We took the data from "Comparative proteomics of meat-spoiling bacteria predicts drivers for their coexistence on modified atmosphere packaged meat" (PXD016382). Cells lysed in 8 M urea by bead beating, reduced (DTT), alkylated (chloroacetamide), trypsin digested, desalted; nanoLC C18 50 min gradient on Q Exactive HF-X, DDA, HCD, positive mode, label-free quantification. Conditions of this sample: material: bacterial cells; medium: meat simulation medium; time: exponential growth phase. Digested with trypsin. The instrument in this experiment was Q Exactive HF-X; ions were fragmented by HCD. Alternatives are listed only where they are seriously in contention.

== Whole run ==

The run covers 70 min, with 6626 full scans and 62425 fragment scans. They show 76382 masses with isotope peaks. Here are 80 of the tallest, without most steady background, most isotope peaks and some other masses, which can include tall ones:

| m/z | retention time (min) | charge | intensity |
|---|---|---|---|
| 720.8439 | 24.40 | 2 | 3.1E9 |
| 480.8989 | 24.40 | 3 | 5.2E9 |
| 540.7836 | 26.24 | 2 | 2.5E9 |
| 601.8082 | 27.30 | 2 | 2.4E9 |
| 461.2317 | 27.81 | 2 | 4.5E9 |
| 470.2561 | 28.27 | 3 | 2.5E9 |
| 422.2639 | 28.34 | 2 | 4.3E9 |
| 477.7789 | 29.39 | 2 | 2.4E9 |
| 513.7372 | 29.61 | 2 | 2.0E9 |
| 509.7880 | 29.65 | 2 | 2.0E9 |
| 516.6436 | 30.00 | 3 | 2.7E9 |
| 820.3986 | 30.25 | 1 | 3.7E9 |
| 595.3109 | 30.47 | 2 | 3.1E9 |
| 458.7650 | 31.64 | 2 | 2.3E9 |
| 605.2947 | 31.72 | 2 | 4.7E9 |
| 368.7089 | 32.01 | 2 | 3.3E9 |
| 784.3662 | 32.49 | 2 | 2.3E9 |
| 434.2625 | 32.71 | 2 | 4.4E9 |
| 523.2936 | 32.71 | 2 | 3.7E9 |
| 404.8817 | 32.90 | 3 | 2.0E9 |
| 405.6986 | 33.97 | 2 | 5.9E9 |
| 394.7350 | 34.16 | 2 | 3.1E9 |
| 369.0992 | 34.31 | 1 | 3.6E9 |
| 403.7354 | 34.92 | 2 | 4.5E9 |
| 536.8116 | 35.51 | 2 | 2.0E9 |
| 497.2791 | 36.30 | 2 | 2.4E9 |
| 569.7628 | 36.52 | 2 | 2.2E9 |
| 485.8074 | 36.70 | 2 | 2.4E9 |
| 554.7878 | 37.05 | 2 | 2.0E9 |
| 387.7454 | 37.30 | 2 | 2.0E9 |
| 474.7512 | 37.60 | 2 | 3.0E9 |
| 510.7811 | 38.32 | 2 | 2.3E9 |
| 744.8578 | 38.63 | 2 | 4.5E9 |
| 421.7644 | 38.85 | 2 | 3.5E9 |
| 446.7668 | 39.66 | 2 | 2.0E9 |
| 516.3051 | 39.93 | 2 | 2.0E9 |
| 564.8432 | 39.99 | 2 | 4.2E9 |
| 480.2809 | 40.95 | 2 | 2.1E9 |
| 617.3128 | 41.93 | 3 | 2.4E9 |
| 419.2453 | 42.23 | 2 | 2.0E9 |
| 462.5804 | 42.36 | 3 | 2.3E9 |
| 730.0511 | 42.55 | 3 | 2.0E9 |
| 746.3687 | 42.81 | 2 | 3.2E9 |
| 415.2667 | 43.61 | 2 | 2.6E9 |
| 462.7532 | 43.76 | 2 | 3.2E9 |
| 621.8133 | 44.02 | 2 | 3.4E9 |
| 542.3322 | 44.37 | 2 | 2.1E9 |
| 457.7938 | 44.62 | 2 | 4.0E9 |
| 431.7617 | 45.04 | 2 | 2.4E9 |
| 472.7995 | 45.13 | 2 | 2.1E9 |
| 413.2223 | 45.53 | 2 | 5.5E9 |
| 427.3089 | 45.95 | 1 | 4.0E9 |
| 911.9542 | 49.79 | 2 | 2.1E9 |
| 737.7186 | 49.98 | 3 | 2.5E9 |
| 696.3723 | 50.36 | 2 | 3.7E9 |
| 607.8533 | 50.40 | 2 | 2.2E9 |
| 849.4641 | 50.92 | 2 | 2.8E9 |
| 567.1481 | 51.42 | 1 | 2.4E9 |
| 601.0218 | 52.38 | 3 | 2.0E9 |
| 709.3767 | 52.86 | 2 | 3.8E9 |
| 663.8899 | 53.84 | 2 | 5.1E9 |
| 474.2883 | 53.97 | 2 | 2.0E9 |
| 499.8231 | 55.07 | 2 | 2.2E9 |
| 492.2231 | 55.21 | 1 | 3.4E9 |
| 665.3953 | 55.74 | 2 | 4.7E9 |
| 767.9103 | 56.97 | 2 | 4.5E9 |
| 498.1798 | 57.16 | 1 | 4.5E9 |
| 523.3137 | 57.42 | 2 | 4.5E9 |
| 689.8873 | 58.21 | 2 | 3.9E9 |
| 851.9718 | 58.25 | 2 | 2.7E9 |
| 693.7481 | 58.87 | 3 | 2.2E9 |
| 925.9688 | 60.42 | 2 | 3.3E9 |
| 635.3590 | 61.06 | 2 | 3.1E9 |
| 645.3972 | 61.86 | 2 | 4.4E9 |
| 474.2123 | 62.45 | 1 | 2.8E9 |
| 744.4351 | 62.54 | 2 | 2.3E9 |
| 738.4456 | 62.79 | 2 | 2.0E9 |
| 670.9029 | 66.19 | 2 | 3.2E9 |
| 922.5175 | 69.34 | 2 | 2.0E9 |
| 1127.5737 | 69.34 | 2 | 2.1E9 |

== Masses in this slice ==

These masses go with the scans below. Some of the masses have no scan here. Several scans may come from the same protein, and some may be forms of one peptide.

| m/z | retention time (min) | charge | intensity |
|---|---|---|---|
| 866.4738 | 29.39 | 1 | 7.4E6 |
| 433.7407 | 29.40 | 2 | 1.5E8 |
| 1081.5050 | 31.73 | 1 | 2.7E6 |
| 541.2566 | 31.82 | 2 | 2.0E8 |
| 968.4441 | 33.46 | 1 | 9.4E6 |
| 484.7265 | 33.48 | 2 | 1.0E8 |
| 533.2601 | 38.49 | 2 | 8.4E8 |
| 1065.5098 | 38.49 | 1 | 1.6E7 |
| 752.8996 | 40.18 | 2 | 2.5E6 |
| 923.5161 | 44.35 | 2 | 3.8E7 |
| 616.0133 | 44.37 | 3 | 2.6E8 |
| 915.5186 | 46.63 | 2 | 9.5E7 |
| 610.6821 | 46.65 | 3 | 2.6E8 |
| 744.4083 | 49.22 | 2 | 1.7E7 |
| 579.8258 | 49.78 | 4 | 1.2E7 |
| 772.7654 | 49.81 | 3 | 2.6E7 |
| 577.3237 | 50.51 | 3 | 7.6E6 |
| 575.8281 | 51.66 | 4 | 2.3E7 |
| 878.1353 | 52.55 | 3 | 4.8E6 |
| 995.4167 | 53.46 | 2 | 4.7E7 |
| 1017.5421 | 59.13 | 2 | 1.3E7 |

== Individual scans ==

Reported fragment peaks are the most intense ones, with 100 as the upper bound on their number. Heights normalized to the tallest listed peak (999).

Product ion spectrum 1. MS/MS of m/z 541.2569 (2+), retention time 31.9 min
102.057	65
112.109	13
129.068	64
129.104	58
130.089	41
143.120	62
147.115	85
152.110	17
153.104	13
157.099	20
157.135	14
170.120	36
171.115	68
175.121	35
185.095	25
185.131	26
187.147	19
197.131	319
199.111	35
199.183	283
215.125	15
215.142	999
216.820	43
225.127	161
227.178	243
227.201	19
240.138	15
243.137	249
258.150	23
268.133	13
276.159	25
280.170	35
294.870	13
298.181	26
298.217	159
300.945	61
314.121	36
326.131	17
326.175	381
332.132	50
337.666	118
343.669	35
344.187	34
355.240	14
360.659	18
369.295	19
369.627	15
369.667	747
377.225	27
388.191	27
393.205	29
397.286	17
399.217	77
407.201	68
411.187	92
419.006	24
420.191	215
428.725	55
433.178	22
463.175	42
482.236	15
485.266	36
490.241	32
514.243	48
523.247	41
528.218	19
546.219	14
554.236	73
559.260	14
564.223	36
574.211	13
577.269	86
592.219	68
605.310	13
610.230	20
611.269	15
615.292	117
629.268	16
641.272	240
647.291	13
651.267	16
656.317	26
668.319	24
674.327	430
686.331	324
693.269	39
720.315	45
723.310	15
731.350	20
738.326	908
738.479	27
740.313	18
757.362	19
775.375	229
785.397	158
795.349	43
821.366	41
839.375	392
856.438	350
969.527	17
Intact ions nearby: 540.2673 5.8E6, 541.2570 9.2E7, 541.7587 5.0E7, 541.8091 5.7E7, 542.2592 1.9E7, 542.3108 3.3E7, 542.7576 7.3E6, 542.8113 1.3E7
Peak assignments:
  215.142 a2
  738.326 y6
  369.667 y6^2
  674.327 y6-64
  839.375 y7
  326.175 b3-18
  243.137 b2
  641.272 y5
  775.375 y7-64
  420.191 y7^2
  225.127 b2-18
  337.666 y6-64^2
  411.187 y7-18^2
  577.269 y5-64
  147.115 y1
  554.236 y4
  592.219 int PSM[Oxidation]ME
  407.201 y3
  171.115 int TP-28
  102.057 a1
  129.104 y1-18
  332.132 int PSM[Oxidation]
  720.315 y6-18
  463.175 int PSM[Oxidation]M
  821.366 y7-18
  130.089 y1-17
  314.121 int PSM[Oxidation]-18
  199.111 int TP
  344.187 b3
  490.241 y4-64
  388.191 y7-64^2
  185.095 int PS
  276.159 y2
  258.150 y2-18
  433.178 int TPSM[Oxidation]
  157.099 int PS-28
  360.659 y6-18^2
Best match: EITPSM[Oxidation]MEK (prob. 0.95)
Protein: Large ribosomal subunit protein uL5 (rplE, A0AAW9KBD3)

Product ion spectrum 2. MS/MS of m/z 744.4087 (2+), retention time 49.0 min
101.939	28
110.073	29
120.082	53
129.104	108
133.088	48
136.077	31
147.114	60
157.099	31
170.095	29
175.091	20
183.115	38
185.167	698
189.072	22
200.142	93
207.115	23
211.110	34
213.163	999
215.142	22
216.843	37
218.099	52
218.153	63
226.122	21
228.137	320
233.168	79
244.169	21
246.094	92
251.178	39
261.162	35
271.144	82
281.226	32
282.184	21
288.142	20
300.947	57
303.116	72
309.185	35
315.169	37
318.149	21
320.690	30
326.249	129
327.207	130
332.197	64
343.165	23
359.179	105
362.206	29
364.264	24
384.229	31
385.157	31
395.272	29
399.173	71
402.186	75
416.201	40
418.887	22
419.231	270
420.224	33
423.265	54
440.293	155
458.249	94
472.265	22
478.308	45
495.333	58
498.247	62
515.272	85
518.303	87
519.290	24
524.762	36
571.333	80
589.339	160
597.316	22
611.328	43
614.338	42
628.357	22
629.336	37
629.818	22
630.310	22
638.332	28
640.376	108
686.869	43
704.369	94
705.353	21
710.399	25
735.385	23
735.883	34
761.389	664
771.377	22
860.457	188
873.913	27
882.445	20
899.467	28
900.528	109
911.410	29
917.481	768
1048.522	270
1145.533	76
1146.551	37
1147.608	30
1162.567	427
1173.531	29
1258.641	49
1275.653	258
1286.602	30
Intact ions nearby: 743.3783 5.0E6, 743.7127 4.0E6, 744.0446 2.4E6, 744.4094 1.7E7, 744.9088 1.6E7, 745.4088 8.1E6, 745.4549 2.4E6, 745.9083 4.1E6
Peak assignments:
  213.163 b2
  917.481 y10
  185.167 a2
  761.389 y8
  1162.567 y12
  228.137 int IN
  419.231 y4
  1048.522 y11
  1275.653 y13
  860.457 y9
  589.339 y6
  440.293 b4
  327.207 int VIN
  326.249 b3
  129.104 y1-18
  359.179 int INM
  704.369 y7
  458.249 int VINM
  200.142 y2-18
  246.094 int NM
  518.303 y5
  571.333 b5
  1145.533 y12-17
  402.186 int NMGV
  303.116 int NMG
  332.197 y3
  218.153 y2
  147.114 y1
  423.265 b4-17
  218.099 int NM-28
  611.328 b6-17
  416.201 int INMG
  315.169 y3-17
  524.762 y11^2
  157.099 int GV
  638.332 y13^2
  710.399 b7-17
  343.165 int VGDA
  189.072 int MG
  629.818 y13-17^2
  628.357 b6
  288.142 int MGV
  882.445 b9-17
Best match: IVINMGVGDAVSNAK (prob. 0.99)
Protein: Large ribosomal subunit protein uL5 (rplE, A0AAW9KBD3)

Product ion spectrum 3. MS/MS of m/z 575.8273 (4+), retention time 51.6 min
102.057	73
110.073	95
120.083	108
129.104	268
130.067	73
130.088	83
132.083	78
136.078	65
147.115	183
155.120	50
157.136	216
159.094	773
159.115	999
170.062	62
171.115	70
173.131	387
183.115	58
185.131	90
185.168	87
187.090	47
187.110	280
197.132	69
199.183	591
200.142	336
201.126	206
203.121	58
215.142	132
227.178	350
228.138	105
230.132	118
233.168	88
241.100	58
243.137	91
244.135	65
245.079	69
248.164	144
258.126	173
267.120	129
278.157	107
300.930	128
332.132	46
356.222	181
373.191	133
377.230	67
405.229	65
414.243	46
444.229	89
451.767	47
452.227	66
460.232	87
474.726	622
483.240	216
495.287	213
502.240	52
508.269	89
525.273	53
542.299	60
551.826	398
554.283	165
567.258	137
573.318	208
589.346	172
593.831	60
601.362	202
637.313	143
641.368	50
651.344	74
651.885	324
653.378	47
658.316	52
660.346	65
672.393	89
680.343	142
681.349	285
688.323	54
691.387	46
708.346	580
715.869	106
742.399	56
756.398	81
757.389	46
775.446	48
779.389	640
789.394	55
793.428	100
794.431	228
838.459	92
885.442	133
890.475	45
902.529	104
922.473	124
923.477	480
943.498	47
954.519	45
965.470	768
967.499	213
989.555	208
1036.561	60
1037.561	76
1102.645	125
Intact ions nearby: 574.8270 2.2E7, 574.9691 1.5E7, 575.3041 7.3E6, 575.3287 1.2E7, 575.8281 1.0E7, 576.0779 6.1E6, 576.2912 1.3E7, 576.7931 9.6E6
Peak assignments:
  551.826 y10^2
  200.142 a2
  651.885 y12^2
  129.104 y1-18
  495.287 y9^2
  989.555 y9
  601.362 y11^2
  147.115 y1
  589.346 y5
  248.164 y2
  885.442 b8
  1102.645 y10
  228.138 b2
  902.529 y8
  130.088 y1-17
  756.398 b7
  102.057 immonium E
  542.299 b5
  525.273 b5-17
  641.368 b6
  653.378 y18^3
  451.767 y8^2
Best match: NLDKAVDELTVISGQKPMITK (prob. 0.99)
Protein: Large ribosomal subunit protein uL5 (rplE, A0AAW9KBD3)
Probably mixed in: SVWAAEMVMK (2+, m/z 576.29): b2 187.110, y2 278.157, b3 373.191, b4 444.229, y4 508.269, y5 637.313, y6 708.346, y7 779.389, y8 965.470

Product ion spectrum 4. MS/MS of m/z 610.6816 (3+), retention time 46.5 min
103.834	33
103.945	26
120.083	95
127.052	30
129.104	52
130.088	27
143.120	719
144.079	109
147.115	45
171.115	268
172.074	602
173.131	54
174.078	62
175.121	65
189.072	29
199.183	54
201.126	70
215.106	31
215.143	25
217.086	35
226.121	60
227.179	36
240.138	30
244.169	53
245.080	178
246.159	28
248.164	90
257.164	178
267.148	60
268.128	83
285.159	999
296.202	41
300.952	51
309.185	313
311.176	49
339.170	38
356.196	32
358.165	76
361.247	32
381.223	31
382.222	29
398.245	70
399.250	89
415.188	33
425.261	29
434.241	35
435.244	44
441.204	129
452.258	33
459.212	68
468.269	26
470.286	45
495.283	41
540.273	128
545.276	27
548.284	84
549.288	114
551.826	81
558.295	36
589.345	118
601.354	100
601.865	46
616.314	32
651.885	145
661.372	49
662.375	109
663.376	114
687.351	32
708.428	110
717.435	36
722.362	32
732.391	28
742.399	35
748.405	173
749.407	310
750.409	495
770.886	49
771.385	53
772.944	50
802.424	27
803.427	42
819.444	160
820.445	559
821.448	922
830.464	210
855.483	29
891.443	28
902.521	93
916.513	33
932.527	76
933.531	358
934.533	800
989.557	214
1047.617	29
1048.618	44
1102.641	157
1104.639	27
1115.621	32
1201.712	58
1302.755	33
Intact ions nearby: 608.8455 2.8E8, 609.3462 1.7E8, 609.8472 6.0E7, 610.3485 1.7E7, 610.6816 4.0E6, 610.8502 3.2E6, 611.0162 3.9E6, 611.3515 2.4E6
Against scan 3, the neutral mass is about 470.26 Da lighter. Recurring here: scan 3's y5, y8, y9, y9^2, y10, y10^2, y11^2 and y12^2. Shifted by that mass: scan 3's b6 to 171.115 (b2 here), b8 to 415.188 (b4 here).
Peak assignments:
  821.448 y15-18^2
  143.120 a2
  171.115 b2
  989.557 y9
  830.464 y15^2
  1102.641 y10
  651.885 y12^2
  589.345 y5
  708.428 y13^2
  601.354 y11^2
  902.521 y8
  248.164 y2
  268.128 b3-18
  551.826 y10^2
  358.165 int DEL
  459.212 int DELT
  1201.712 y11
  129.104 y1-18
  772.944 y14^2
  147.115 y1
  470.286 int KPMI
  495.283 y9^2
  717.435 y6
  1302.755 y12
  415.188 b4
  361.247 y3
  130.088 y1-17
Best match: AVDELTVISGQKPMITK (prob. 0.99)
Protein: Large ribosomal subunit protein uL5 (rplE, A0AAW9KBD3)

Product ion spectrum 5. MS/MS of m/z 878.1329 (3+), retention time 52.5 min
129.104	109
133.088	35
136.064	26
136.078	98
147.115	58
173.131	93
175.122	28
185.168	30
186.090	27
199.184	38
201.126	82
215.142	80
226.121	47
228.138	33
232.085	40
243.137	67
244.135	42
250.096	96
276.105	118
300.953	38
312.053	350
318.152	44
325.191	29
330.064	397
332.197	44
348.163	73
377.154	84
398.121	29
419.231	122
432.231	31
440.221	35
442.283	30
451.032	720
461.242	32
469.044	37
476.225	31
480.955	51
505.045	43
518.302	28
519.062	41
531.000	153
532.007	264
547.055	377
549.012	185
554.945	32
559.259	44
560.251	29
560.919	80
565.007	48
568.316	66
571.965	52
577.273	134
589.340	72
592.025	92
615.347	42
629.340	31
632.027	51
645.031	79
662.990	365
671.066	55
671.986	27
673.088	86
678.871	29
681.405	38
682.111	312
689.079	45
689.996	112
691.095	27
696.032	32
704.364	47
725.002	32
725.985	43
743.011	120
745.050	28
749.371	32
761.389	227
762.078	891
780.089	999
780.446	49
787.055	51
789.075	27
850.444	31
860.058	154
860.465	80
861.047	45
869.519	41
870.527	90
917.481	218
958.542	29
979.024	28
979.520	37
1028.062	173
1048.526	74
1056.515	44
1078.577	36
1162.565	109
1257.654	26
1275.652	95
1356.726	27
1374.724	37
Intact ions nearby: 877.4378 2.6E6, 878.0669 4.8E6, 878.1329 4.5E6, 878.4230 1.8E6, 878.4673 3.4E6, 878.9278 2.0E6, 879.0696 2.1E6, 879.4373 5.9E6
Peak assignments:
  762.078 y22^3
  761.389 y8
  917.481 y10
  1028.062 y20^2
  577.273 b5
  419.231 y4
  1162.565 y12
  129.104 y1-18
  1275.652 y13
  173.131 a2
  201.126 b2
  860.465 y9
  1048.526 y11
  348.163 b3
  589.340 y6
  147.115 y1
  704.364 y7
  559.259 b5-18
  332.197 y3
  1374.724 y14
  1078.577 y21^2
  629.340 b11^2
  476.225 b4
  678.871 b12^2
  560.251 b5-17
  518.302 y5
  1356.726 b12
  1257.654 b11
Best match: SIM[Oxidation]QTPQVDKIVINMGVGDAVSNAK isolated at M+1 (prob. 0.99)
Protein: Large ribosomal subunit protein uL5 (rplE, A0AAW9KBD3)

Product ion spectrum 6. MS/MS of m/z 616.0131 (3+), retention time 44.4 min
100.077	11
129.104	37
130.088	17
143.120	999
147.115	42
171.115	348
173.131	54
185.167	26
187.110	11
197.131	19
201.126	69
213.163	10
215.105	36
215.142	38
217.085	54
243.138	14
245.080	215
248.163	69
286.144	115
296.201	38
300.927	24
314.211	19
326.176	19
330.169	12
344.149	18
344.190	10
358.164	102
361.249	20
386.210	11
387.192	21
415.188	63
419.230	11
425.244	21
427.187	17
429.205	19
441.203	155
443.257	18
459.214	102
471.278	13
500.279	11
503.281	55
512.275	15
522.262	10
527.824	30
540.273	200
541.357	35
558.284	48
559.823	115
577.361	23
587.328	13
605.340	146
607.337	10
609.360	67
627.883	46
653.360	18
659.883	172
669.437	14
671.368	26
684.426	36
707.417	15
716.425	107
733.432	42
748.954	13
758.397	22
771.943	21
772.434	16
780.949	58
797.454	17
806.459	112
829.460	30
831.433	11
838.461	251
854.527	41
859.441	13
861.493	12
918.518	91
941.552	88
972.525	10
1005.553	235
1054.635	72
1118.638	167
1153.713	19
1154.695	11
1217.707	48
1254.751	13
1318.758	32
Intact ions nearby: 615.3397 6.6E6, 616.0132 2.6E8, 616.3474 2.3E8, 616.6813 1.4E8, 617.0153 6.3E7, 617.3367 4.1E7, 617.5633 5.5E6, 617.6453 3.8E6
Compared with scan 4, this peptide measures about 15.99 Da heavier. Recurring here: scan 4's b2, b4, y1, y2 and y3. Moved by the same mass, divided by the ion's charge: scan 4's y5 to 605.340, y6 to 733.432, y8 to 918.518, y9 to 1005.553, y9^2 to 503.281.
Peak assignments:
  143.120 a2
  171.115 b2
  838.461 y15^2
  1005.553 y9
  245.080 int DE
  659.883 y12^2
  1118.638 y10
  605.340 y5
  286.144 b3
  559.823 y10^2
  806.459 y15-64^2
  716.425 y13^2
  459.214 int DELT
  358.164 int DEL
  918.518 y8
  941.552 y9-64
  1054.635 y10-64
  248.163 y2
  201.126 int TV
  609.360 y11^2
  415.188 b4
  780.949 y14^2
  503.281 y9^2
  217.085 int DE-28
  173.131 int TV-28
  1217.707 y11
  627.883 y12-64^2
  147.115 y1
  733.432 y6
  215.142 int LT
  296.201 int LTV-18
  129.104 y1-18
  215.105 int VD
  684.426 y13-64^2
  1318.758 y12
  527.824 y10-64^2
  829.460 y15-18^2
  185.167 int VI-28
  577.361 y11-64^2
  771.943 y14-18^2
  387.192 a4
  361.249 y3
  314.211 int LTV
  1153.713 y11-64
  197.131 int LT-18
  344.149 int VDE
  443.257 int ELTV
  130.088 y1-17
  772.434 y14-17^2
  707.417 y13-18^2
  669.437 y6-64
  243.138 int EL
  1254.751 y12-64
  587.328 y5-18
  471.278 y9-64^2
  861.493 y7
  187.110 int VD-28
  386.210 int ISGQ
  213.163 int VI
Best match: AVDELTVISGQKPM[Oxidation]ITK (prob. 0.99)
Protein: Large ribosomal subunit protein uL5 (rplE, A0AAW9KBD3)

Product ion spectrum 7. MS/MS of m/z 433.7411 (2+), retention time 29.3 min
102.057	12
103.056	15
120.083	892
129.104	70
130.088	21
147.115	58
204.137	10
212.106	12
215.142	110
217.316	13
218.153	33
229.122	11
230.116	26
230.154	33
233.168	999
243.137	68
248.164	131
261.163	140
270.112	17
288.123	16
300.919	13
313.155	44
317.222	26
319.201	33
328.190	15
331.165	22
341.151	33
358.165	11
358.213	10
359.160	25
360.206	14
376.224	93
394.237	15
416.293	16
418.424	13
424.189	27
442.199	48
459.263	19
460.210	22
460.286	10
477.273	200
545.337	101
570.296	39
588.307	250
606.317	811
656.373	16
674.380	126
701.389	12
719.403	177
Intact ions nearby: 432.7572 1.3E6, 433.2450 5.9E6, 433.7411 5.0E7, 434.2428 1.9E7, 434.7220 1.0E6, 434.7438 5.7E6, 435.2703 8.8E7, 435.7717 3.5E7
Peak assignments:
  233.168 a2
  120.083 immonium F
  606.317 y6
  588.307 y6-18
  477.273 y5
  719.403 y7
  261.163 b2
  248.164 y2
  215.142 int IE-28
  376.224 y4
  129.104 y1-18
  243.137 int IE
  147.115 y1
  230.154 y2-18
  319.201 y3
  230.116 int TGA
  359.160 int ETGA
  331.165 int TGAT
  130.088 y1-17
  459.263 y5-18
  270.112 int ETG-18
  288.123 int ETG
  360.206 y7^2
  701.389 y7-18
  102.057 immonium E
  212.106 int TGA-18
  358.213 y4-18
Best match: FIETGATK (prob. 0.99)
Protein: Flavodoxin (RAK27_08245, A0AAW9K1B0)

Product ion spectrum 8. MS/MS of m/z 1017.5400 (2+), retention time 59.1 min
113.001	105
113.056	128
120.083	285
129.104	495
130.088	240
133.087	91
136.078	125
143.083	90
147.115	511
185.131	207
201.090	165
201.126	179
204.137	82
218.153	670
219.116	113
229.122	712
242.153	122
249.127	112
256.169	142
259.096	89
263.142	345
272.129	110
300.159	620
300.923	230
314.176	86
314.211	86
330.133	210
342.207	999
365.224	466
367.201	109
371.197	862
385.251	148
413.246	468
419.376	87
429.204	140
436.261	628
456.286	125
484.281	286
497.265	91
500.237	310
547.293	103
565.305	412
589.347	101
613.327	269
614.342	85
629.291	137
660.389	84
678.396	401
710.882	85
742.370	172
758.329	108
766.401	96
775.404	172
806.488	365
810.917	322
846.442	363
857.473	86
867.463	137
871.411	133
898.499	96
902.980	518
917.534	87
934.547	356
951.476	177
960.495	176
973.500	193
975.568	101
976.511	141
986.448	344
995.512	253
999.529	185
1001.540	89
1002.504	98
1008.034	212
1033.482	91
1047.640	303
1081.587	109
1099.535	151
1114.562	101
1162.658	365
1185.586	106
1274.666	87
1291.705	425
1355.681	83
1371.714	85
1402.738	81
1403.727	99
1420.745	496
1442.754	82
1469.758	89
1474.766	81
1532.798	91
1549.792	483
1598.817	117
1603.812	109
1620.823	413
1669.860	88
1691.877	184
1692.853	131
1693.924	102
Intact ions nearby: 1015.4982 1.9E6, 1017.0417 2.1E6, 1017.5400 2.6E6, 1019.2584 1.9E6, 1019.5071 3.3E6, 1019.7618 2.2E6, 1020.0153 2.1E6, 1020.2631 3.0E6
Peak assignments:
  342.207 b3
  371.197 int DLAA
  229.122 b2
  218.153 y2
  436.261 y4
  300.159 int DLA
  902.980 y16^2
  147.115 y1
  1420.745 y12
  129.104 y1-18
  1549.792 y13
  413.246 b4
  365.224 y3
  1291.705 y11
  1620.823 y14
  565.305 y5
  678.396 y6
  806.488 y7
  1162.658 y10
  846.442 y15^2
  934.547 y8
  986.448 b9
  810.917 y14^2
  1047.640 y9
  484.281 b5
  120.083 immonium F
  613.327 b6
  130.088 y1-17
  1008.034 parent-18^2
  330.133 int AEE
  185.131 int LA
  1691.877 y15
  201.126 a2
  951.476 y17-18^2
  960.495 y17^2
  742.370 b7
  775.404 y13^2
  201.090 int AE
  1099.535 b10
  385.251 a4
  256.169 int LAA
  871.411 b8
  456.286 a5
  242.153 int IQ
  219.116 int AF
  272.129 int AAE
  1603.812 y14-17
  547.293 y5-18
  1403.727 y12-17
  766.401 y13-18^2
  143.083 int AA
  259.096 int EE
  1274.666 y11-17
  917.534 y8-17
  314.176 int LEA
  314.211 a3
  710.882 y12^2
  660.389 y6-18
  1355.681 b12
  1402.738 y12-18
Best match: IDLAAEEEDIQKLEAFAK isolated at M+1 (prob. 0.99)
Protein: Flavodoxin (RAK27_08245, A0AAW9K1B0)

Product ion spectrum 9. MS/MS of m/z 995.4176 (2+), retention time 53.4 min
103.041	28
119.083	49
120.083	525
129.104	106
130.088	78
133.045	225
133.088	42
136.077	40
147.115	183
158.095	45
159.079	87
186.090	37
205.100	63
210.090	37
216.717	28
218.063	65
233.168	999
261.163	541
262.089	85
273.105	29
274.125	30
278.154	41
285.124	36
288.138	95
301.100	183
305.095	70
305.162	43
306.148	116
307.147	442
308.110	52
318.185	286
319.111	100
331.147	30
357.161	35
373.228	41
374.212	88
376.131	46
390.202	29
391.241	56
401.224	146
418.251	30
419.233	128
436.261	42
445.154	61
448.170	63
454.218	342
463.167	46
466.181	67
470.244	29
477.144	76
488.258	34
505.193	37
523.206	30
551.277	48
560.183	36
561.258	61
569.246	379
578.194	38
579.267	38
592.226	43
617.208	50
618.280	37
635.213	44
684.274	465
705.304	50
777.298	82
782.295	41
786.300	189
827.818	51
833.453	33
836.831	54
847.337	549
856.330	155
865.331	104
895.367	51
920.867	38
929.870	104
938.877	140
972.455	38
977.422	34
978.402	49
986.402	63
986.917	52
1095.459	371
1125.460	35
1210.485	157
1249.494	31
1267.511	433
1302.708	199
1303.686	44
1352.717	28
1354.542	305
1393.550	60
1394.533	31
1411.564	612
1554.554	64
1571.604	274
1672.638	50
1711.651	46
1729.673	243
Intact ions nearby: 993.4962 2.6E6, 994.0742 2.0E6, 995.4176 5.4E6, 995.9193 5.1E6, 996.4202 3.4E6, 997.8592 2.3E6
Peak assignments:
  233.168 a2
  1411.564 y12
  847.337 y6
  261.163 b2
  120.083 immonium F
  684.274 y5
  307.147 y2
  1267.511 y10
  569.246 y4
  1095.459 y8
  454.218 y3
  1354.542 y11
  318.185 b3
  1571.604 y13
  1729.673 y15
  133.045 immonium C(cam)
  786.300 y13^2
  301.100 int GTC[Carbamidomethyl]-18
  147.115 y1
  1210.485 y9
  856.330 y15-18^2
  401.224 b4-18
  938.877 y16^2
  419.233 b4
  306.148 int FGT
  129.104 y1-18
  865.331 y15^2
  929.870 y16-18^2
  319.111 int GTC[Carbamidomethyl]
  288.138 int FGT-18
  159.079 int GT
  262.089 int TC[Carbamidomethyl]
  777.298 y13-18^2
  130.088 y1-17
  305.095 int C[Carbamidomethyl]GS
  466.181 int FGTC[Carbamidomethyl]
  218.063 int C[Carbamidomethyl]G
  205.100 int FG
  986.402 parent-18^2
  561.258 b5-18
  1393.550 y12-18
  391.241 a4
  836.831 y14^2
  308.110 int FC[Carbamidomethyl]
  827.818 y14-18^2
  895.367 b9
  1672.638 y14
  978.402 b10-18
  1711.651 y15-18
  376.131 int GTC[Carbamidomethyl]G
  136.077 immonium Y
  579.267 b5
  618.280 b6-18
  1394.533 y12-17
  1249.494 y10-18
Best match: IFGTC[Carbamidomethyl]GSGDTFYDDFC[Carbamidomethyl]K (prob. 0.99)
Protein: Flavodoxin (RAK27_08245, A0AAW9K1B0)

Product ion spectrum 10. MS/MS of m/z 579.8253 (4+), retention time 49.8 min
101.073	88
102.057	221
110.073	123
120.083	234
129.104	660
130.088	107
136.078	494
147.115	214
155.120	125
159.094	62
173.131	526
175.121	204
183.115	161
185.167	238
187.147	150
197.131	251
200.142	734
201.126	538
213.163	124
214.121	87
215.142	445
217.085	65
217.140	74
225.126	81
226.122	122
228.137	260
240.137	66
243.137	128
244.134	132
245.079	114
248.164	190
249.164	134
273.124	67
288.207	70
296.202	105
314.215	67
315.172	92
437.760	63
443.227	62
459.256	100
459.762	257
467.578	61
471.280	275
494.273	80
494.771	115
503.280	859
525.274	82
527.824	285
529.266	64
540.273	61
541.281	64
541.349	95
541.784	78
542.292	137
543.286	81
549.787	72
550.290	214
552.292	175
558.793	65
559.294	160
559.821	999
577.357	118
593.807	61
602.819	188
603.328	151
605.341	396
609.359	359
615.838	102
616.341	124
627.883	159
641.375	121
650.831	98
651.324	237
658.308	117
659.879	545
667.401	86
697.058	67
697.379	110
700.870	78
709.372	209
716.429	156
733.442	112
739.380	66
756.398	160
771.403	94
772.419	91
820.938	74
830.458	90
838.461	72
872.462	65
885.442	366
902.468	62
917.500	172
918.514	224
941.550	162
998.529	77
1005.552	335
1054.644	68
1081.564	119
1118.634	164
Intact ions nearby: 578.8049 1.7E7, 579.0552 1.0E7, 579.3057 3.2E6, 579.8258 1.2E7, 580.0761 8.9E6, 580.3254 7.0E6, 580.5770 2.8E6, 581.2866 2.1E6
Relative to scan 3, this peptide measures about 15.99 Da heavier. Recurring here: scan 3's b2, b5, b6, b7, b8, y1 and y2. Moved by the same mass, divided by the ion's charge: that scan's y5 to 605.341, y8 to 918.514, y8^2 to 459.762, y9 to 1005.552, y9^2 to 503.280.
Peak assignments:
  559.821 y10^2
  503.280 y9^2
  200.142 a2
  129.104 y1-18
  659.879 y12^2
  201.126 int TV
  173.131 int TV-28
  215.142 int LT
  605.341 y5
  885.442 b8
  609.359 y11^2
  1005.552 y9
  527.824 y10-64^2
  471.280 y9-64^2
  228.137 b2
  459.762 y8^2
  197.131 int LT-18
  185.167 int VI-28
  918.514 y8
  102.057 immonium E
  550.290 b10^2
  147.115 y1
  248.164 y2
  1118.634 y10
  941.550 y9-64
  183.115 int TV-18
  756.398 b7
  627.883 y12-64^2
  716.429 y13^2
  187.147 int LT-28
  542.292 b5
  244.134 int DK
  243.137 int EL
  213.163 int VI
  641.375 b6
  1081.564 b10-18
  577.357 y11-64^2
  494.771 y9-17^2
  245.079 int DE
  733.442 y6
  130.088 y1-17
  315.172 a3
  101.073 immonium Q
  525.274 b5-17
  225.126 int EL-18
  494.273 y9-18^2
  541.784 b10-17^2
  998.529 b9
  838.461 y15^2
  1054.644 y10-64
  273.124 int SGQ
  697.058 y19^3
  739.380 b7-17
  217.085 int DE-28
  541.281 b10-18^2
  443.227 b8^2
Best match: NLDKAVDELTVISGQKPM[Oxidation]ITK (prob. 0.99)
Protein: Large ribosomal subunit protein uL5 (rplE, A0AAW9KBD3)

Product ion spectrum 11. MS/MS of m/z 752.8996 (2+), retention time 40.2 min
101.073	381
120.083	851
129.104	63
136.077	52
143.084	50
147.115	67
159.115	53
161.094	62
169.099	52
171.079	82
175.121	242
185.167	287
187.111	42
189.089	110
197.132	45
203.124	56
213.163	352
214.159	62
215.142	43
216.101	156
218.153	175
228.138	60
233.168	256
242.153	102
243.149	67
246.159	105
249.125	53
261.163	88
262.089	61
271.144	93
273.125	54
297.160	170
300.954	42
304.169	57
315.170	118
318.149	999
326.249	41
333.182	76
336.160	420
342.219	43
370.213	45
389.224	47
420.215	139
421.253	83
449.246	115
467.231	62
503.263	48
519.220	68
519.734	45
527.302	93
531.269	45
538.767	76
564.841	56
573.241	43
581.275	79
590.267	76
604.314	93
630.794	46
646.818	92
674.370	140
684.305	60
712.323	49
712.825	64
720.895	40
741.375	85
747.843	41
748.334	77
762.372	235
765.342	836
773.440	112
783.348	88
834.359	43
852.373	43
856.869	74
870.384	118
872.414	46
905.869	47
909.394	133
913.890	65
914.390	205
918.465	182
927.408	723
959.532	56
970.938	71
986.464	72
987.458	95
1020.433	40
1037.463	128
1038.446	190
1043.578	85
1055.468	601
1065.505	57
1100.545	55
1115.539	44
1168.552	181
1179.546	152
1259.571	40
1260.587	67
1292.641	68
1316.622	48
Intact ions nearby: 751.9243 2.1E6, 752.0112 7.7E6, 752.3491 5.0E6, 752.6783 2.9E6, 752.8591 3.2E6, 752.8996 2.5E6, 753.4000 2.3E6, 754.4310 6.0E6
Against scan 2, the neutral mass is about 16.98 Da heavier. The peaks in common include scan 2's b2, b3, y1 and y2. Shifted by that mass, divided by the ion's charge: that scan's y11 to 1065.505, y12 to 1179.546, y13 to 1292.641, y13^2 to 646.818.
Peak assignments:
  213.163 b2
  185.167 a2
  762.372 y8
  918.465 y10
  218.153 y2
  1179.546 y12
  420.215 y4
  315.170 y3-18
  646.818 y13^2
  581.275 y12-18^2
  333.182 y3
  1292.641 y13
  147.115 y1
  129.104 y1-18
  1065.505 y11
  326.249 b3
  720.895 parent-64^2
Best match: IVINM[Oxidation]GVGDAVSN[Deamidated]AK (prob. 0.98)
Protein: Large ribosomal subunit protein uL5 (rplE, A0AAW9KBD3)

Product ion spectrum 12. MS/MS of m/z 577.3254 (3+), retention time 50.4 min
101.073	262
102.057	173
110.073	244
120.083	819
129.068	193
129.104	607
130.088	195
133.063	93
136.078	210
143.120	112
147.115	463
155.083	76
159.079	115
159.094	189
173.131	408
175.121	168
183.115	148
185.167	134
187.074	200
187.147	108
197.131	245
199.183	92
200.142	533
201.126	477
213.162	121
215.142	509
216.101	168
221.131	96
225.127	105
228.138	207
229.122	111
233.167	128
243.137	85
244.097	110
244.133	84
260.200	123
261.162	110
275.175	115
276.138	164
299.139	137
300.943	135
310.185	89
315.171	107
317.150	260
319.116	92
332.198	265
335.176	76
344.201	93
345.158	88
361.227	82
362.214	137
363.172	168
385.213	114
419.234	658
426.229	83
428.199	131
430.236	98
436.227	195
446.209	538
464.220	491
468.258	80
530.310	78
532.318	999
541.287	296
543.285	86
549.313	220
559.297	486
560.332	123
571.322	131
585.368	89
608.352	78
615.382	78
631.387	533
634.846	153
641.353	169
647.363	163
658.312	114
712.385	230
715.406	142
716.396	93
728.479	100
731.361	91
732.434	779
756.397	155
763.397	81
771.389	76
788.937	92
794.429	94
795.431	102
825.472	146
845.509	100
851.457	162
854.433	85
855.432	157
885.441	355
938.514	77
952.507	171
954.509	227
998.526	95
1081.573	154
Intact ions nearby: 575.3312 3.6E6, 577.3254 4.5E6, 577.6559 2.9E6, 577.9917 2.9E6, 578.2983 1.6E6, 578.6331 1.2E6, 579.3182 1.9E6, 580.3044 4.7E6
Compared with scan 3, the neutral mass is about 570.33 Da lighter. Shared peaks include scan 3's b2, b7, b8 and y1. Shifted by that mass: that scan's y8 to 332.198 (y3 here), y9 to 419.234 (y4 here), y10 to 532.318 (y5 here).
Peak assignments:
  532.318 y5
  732.434 y7
  419.234 y4
  129.104 y1-18
  631.387 y6
  200.142 a2
  147.115 y1
  885.441 b8
  541.287 b10-18^2
  332.198 y3
  101.073 immonium Q
  228.138 b2
  130.088 y1-17
  102.057 immonium E
  647.363 b12-18^2
  756.397 b7
  1081.573 b10-18
  715.406 y7-17
  571.322 parent-18^3
  275.175 y2
  315.171 a3
  845.509 y8
  998.526 b9
Best match: NLDKAVDELTVISGQK (prob. 0.99)
Protein: Large ribosomal subunit protein uL5 (rplE, A0AAW9KBD3)

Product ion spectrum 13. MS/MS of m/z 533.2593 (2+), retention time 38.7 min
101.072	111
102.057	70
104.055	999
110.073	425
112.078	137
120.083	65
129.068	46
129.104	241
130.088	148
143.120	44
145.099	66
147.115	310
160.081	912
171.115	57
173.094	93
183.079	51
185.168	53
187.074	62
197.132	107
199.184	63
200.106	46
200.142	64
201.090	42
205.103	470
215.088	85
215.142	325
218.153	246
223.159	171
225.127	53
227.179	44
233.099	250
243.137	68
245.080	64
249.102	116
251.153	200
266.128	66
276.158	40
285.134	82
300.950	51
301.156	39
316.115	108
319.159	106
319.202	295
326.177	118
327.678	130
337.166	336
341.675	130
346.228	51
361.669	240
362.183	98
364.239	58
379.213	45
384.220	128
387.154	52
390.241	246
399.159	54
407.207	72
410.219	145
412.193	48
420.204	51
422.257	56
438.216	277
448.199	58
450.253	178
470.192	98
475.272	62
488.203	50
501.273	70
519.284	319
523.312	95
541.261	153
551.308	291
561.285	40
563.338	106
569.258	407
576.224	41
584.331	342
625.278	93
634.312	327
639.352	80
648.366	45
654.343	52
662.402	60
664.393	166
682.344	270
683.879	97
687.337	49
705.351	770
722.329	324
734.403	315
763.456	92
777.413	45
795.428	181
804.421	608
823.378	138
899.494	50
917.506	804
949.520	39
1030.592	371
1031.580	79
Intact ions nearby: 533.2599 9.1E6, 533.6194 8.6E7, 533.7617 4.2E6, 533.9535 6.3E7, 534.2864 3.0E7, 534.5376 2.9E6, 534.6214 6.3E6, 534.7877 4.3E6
Relative to scan 1, this peptide measures about 16.00 Da lighter. The peaks in common include scan 1's b2, y1 and y2. Shifted by that mass, divided by the ion's charge: that scan's y5 to 625.278, y6 to 722.329, y6^2 to 361.669, y7 to 823.378, y7^2 to 412.193.
Peak assignments:
  104.055 immonium M
  215.142 a2
  722.329 y6
  147.115 y1
  129.104 y1-18
  361.669 y6^2
  130.088 y1-17
  823.378 y7
  326.177 b3-18
  625.278 y5
  102.057 a1
  243.137 b2
  225.127 b2-18
  412.193 y7^2
  276.158 y2
Best match: EITPSMMEK (prob. 0.98)
Protein: Large ribosomal subunit protein uL5 (rplE, A0AAW9KBD3)
Probably mixed in: MTAQHILVADEATAK (3+, m/z 533.62): y2 218.153, b2 233.099, y3 319.202, y4 390.241, y5 519.284, b5 569.258, y6 634.312, b6 682.344, y7 705.351, b7 795.428, y8 804.421, y9 917.506, y10 1030.592

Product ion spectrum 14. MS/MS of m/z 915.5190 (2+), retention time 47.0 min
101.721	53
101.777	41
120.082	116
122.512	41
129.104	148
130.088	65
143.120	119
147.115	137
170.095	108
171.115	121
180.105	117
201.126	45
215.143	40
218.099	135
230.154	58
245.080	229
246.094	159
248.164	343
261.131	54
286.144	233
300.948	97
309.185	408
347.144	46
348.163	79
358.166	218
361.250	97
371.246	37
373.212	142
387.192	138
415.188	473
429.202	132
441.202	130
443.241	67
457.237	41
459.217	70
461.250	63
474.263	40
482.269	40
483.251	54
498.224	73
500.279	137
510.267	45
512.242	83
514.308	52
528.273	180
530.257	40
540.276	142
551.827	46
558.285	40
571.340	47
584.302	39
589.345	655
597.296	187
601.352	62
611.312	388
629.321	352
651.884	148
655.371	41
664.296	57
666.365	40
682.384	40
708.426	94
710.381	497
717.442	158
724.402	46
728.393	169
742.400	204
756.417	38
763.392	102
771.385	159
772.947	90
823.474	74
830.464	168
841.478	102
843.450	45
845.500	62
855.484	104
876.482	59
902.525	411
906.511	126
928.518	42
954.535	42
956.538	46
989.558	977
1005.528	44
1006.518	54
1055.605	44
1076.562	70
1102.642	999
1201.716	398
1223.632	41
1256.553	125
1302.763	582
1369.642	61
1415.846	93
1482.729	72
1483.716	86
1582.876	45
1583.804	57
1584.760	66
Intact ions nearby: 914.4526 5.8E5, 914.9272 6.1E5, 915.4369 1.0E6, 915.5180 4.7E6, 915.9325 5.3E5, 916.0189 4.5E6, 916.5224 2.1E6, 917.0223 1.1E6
The same neutral mass as scan 4, in a different charge state and at about the same time. The peaks in common include that scan's y10, y10^2, y11, y12, y12^2, y13^2, y14^2 and y15^2.
Peak assignments:
  1102.642 y10
  989.558 y9
  589.345 y5
  1302.763 y12
  710.381 b7-18
  415.188 b4
  902.525 y8
  1201.716 y11
  611.312 b6-18
  629.321 b6
  248.164 y2
  286.144 b3
  245.080 int DE
  358.166 int DEL
  528.273 b5
  728.393 b7
  830.464 y15^2
  717.442 y6
  129.104 y1-18
  651.884 y12^2
  387.192 a4
  147.115 y1
  500.279 a5
  906.511 parent-18^2
  171.115 b2
  143.120 a2
  841.478 b8
  361.250 y3
  708.426 y13^2
  1415.846 y13
  772.947 y14^2
  823.474 b8-18
  459.217 int DELT
  443.241 int PMIT
  130.088 y1-17
  845.500 y7
  230.154 y2-18
  571.340 y5-18
  551.827 y10^2
  510.267 b5-18
  1582.876 b15
  201.126 int TV
  928.518 b9
  457.237 int VDEL
  215.143 int LT
Best match: AVDELTVISGQKPMITK (prob. 0.99)
Protein: Large ribosomal subunit protein uL5 (rplE, A0AAW9KBD3)
Probably mixed in: NMTGSDFAEITSTTPEK (2+, m/z 914.93): b2 246.094, b3 347.144, y3 373.212, y4 474.263, y7 763.392, y8 876.482, y9 1005.528, y10 1076.562, y11 1223.632

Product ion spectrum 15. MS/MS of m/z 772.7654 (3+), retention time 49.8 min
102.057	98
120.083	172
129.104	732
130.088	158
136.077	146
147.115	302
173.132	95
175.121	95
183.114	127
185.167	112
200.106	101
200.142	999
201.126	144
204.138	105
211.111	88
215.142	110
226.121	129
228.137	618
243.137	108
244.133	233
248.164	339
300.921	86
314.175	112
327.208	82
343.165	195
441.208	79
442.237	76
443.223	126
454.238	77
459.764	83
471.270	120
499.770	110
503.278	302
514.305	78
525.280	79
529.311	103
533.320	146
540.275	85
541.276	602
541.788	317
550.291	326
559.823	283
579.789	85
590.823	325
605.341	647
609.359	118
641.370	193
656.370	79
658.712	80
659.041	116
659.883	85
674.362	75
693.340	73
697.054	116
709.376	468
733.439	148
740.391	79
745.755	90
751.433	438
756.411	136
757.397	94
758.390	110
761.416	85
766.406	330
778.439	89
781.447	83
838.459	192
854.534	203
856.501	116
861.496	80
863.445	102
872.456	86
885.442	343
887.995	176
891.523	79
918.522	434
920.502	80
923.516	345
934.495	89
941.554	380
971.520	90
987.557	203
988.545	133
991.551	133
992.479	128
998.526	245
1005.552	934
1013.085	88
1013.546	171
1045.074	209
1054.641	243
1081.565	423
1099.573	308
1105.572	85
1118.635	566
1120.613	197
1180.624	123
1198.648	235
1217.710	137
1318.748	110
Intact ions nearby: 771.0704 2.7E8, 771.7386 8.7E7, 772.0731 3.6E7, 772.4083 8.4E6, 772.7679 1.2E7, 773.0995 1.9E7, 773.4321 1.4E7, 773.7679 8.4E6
Same neutral mass as scan 10, at another charge and at about the same time. Shared peaks include scan 10's y9, y9^2, y10, y10^2, y11^2, y12^2, y15^2 and y19^3.
Peak assignments:
  200.142 a2
  1005.552 y9
  129.104 y1-18
  605.341 y5
  228.137 b2
  1118.635 y10
  751.433 parent-64^3
  918.522 y8
  1081.565 b10-18
  941.554 y9-64
  923.516 y17^2
  885.442 b8
  248.164 y2
  550.291 b10^2
  590.823 b11-18^2
  1099.573 b10
  503.278 y9^2
  147.115 y1
  559.823 y10^2
  998.526 b9
  1054.641 y10-64
  1198.648 b11
  244.133 int DK
  1045.074 y19^2
  987.557 y18^2
  343.165 b3
  641.370 b6
  838.459 y15^2
  887.995 y16^2
  130.088 y1-17
  733.439 y6
  201.126 int TV
  1217.710 y11
  183.114 int TV-18
  443.223 b8^2
  1180.624 b11-18
  609.359 y11^2
  697.054 y19^3
  659.041 y18^3 13C
  499.770 b9^2
  215.142 int LT
  1318.748 y12
  243.137 int EL
  102.057 immonium E
  173.132 int TV-28
  211.111 b2-17
  659.883 y12^2
  459.764 y8^2
  861.496 y7
  658.712 y18^3
  656.370 b12^2
  454.238 b4-17
Best match: NLDKAVDELTVISGQKPM[Oxidation]ITK (prob. 0.99)
Protein: Large ribosomal subunit protein uL5 (rplE, A0AAW9KBD3)

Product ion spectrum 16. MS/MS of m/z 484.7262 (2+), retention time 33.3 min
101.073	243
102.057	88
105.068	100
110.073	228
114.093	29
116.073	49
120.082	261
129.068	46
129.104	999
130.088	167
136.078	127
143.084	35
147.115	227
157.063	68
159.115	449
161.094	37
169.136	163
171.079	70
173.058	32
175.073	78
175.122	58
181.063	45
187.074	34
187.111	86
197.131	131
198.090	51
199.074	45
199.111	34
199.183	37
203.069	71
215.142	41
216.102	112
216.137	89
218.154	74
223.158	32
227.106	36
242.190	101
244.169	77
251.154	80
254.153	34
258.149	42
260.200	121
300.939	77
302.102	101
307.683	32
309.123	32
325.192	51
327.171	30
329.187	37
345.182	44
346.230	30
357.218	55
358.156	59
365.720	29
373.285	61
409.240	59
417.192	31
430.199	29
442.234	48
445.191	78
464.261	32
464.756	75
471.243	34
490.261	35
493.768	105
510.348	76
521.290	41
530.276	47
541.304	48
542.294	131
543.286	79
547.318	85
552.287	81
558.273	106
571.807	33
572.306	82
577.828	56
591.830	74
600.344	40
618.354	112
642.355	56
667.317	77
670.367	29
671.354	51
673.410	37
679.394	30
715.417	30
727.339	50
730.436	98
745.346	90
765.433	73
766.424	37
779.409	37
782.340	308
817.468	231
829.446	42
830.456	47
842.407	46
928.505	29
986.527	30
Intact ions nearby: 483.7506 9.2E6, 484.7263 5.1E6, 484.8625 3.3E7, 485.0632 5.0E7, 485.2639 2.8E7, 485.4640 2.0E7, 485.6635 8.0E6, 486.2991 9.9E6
Peak assignments:
  159.115 a2
  782.340 y6
  120.082 immonium F
  102.057 immonium E
  187.111 b2
  552.287 y4
  667.317 y5
  175.122 y1
Best match: SVDDFTER (prob. 0.95)
Protein: Flavodoxin (RAK27_08245, A0AAW9K1B0)

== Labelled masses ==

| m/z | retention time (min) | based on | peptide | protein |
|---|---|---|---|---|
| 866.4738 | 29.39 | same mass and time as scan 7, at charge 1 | FIETGATK | Flavodoxin (A0AAW9K1B0) |
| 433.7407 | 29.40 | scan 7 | FIETGATK | Flavodoxin (A0AAW9K1B0) |
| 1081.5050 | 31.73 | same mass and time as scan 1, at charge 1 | EITPSM[Oxidation]MEK | rplE |
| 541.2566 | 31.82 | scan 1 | EITPSM[Oxidation]MEK | rplE |
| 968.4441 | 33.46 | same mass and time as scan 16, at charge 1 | SVDDFTER | Flavodoxin (A0AAW9K1B0) |
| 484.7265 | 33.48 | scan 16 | SVDDFTER | Flavodoxin (A0AAW9K1B0) |
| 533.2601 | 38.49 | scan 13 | EITPSMMEK | rplE |
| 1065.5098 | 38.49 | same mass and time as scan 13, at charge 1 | EITPSMMEK | rplE |
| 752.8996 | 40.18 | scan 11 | IVINM[Oxidation]GVGDAVSN[Deamidated]AK | rplE |
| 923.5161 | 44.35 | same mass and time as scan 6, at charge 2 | AVDELTVISGQKPM[Oxidation]ITK | rplE |
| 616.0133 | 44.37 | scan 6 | AVDELTVISGQKPM[Oxidation]ITK | rplE |
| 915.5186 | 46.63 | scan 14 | AVDELTVISGQKPMITK | rplE |
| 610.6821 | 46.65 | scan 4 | AVDELTVISGQKPMITK | rplE |
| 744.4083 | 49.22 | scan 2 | IVINMGVGDAVSNAK | rplE |
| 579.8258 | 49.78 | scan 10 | NLDKAVDELTVISGQKPM[Oxidation]ITK | rplE |
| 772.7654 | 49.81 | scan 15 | NLDKAVDELTVISGQKPM[Oxidation]ITK | rplE |
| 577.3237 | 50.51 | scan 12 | NLDKAVDELTVISGQK | rplE |
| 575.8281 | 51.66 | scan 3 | NLDKAVDELTVISGQKPMITK | rplE |
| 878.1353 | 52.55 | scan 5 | SIM[Oxidation]QTPQVDKIVINMGVGDAVSNAK isolated at M+1 | rplE |
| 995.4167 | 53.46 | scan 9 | IFGTC[Carbamidomethyl]GSGDTFYDDFC[Carbamidomethyl]K | Flavodoxin (A0AAW9K1B0) |
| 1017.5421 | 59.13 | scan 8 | IDLAAEEEDIQKLEAFAK isolated at M+1 | Flavodoxin (A0AAW9K1B0) |

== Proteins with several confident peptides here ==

- Scans 1, 2, 3, 4, 5, 6, 10, 11, 12, 13, 14 and 15: 6 peptides of Large ribosomal subunit protein uL5 (rplE, A0AAW9KBD3). These scans cover residues 11-19 and 24-69 of its 179 residues.
- Scans 7, 8, 9 and 16: 4 peptides of Flavodoxin (RAK27_08245, A0AAW9K1B0). These scans cover residues 84-116 and 123-140 of its 146 residues.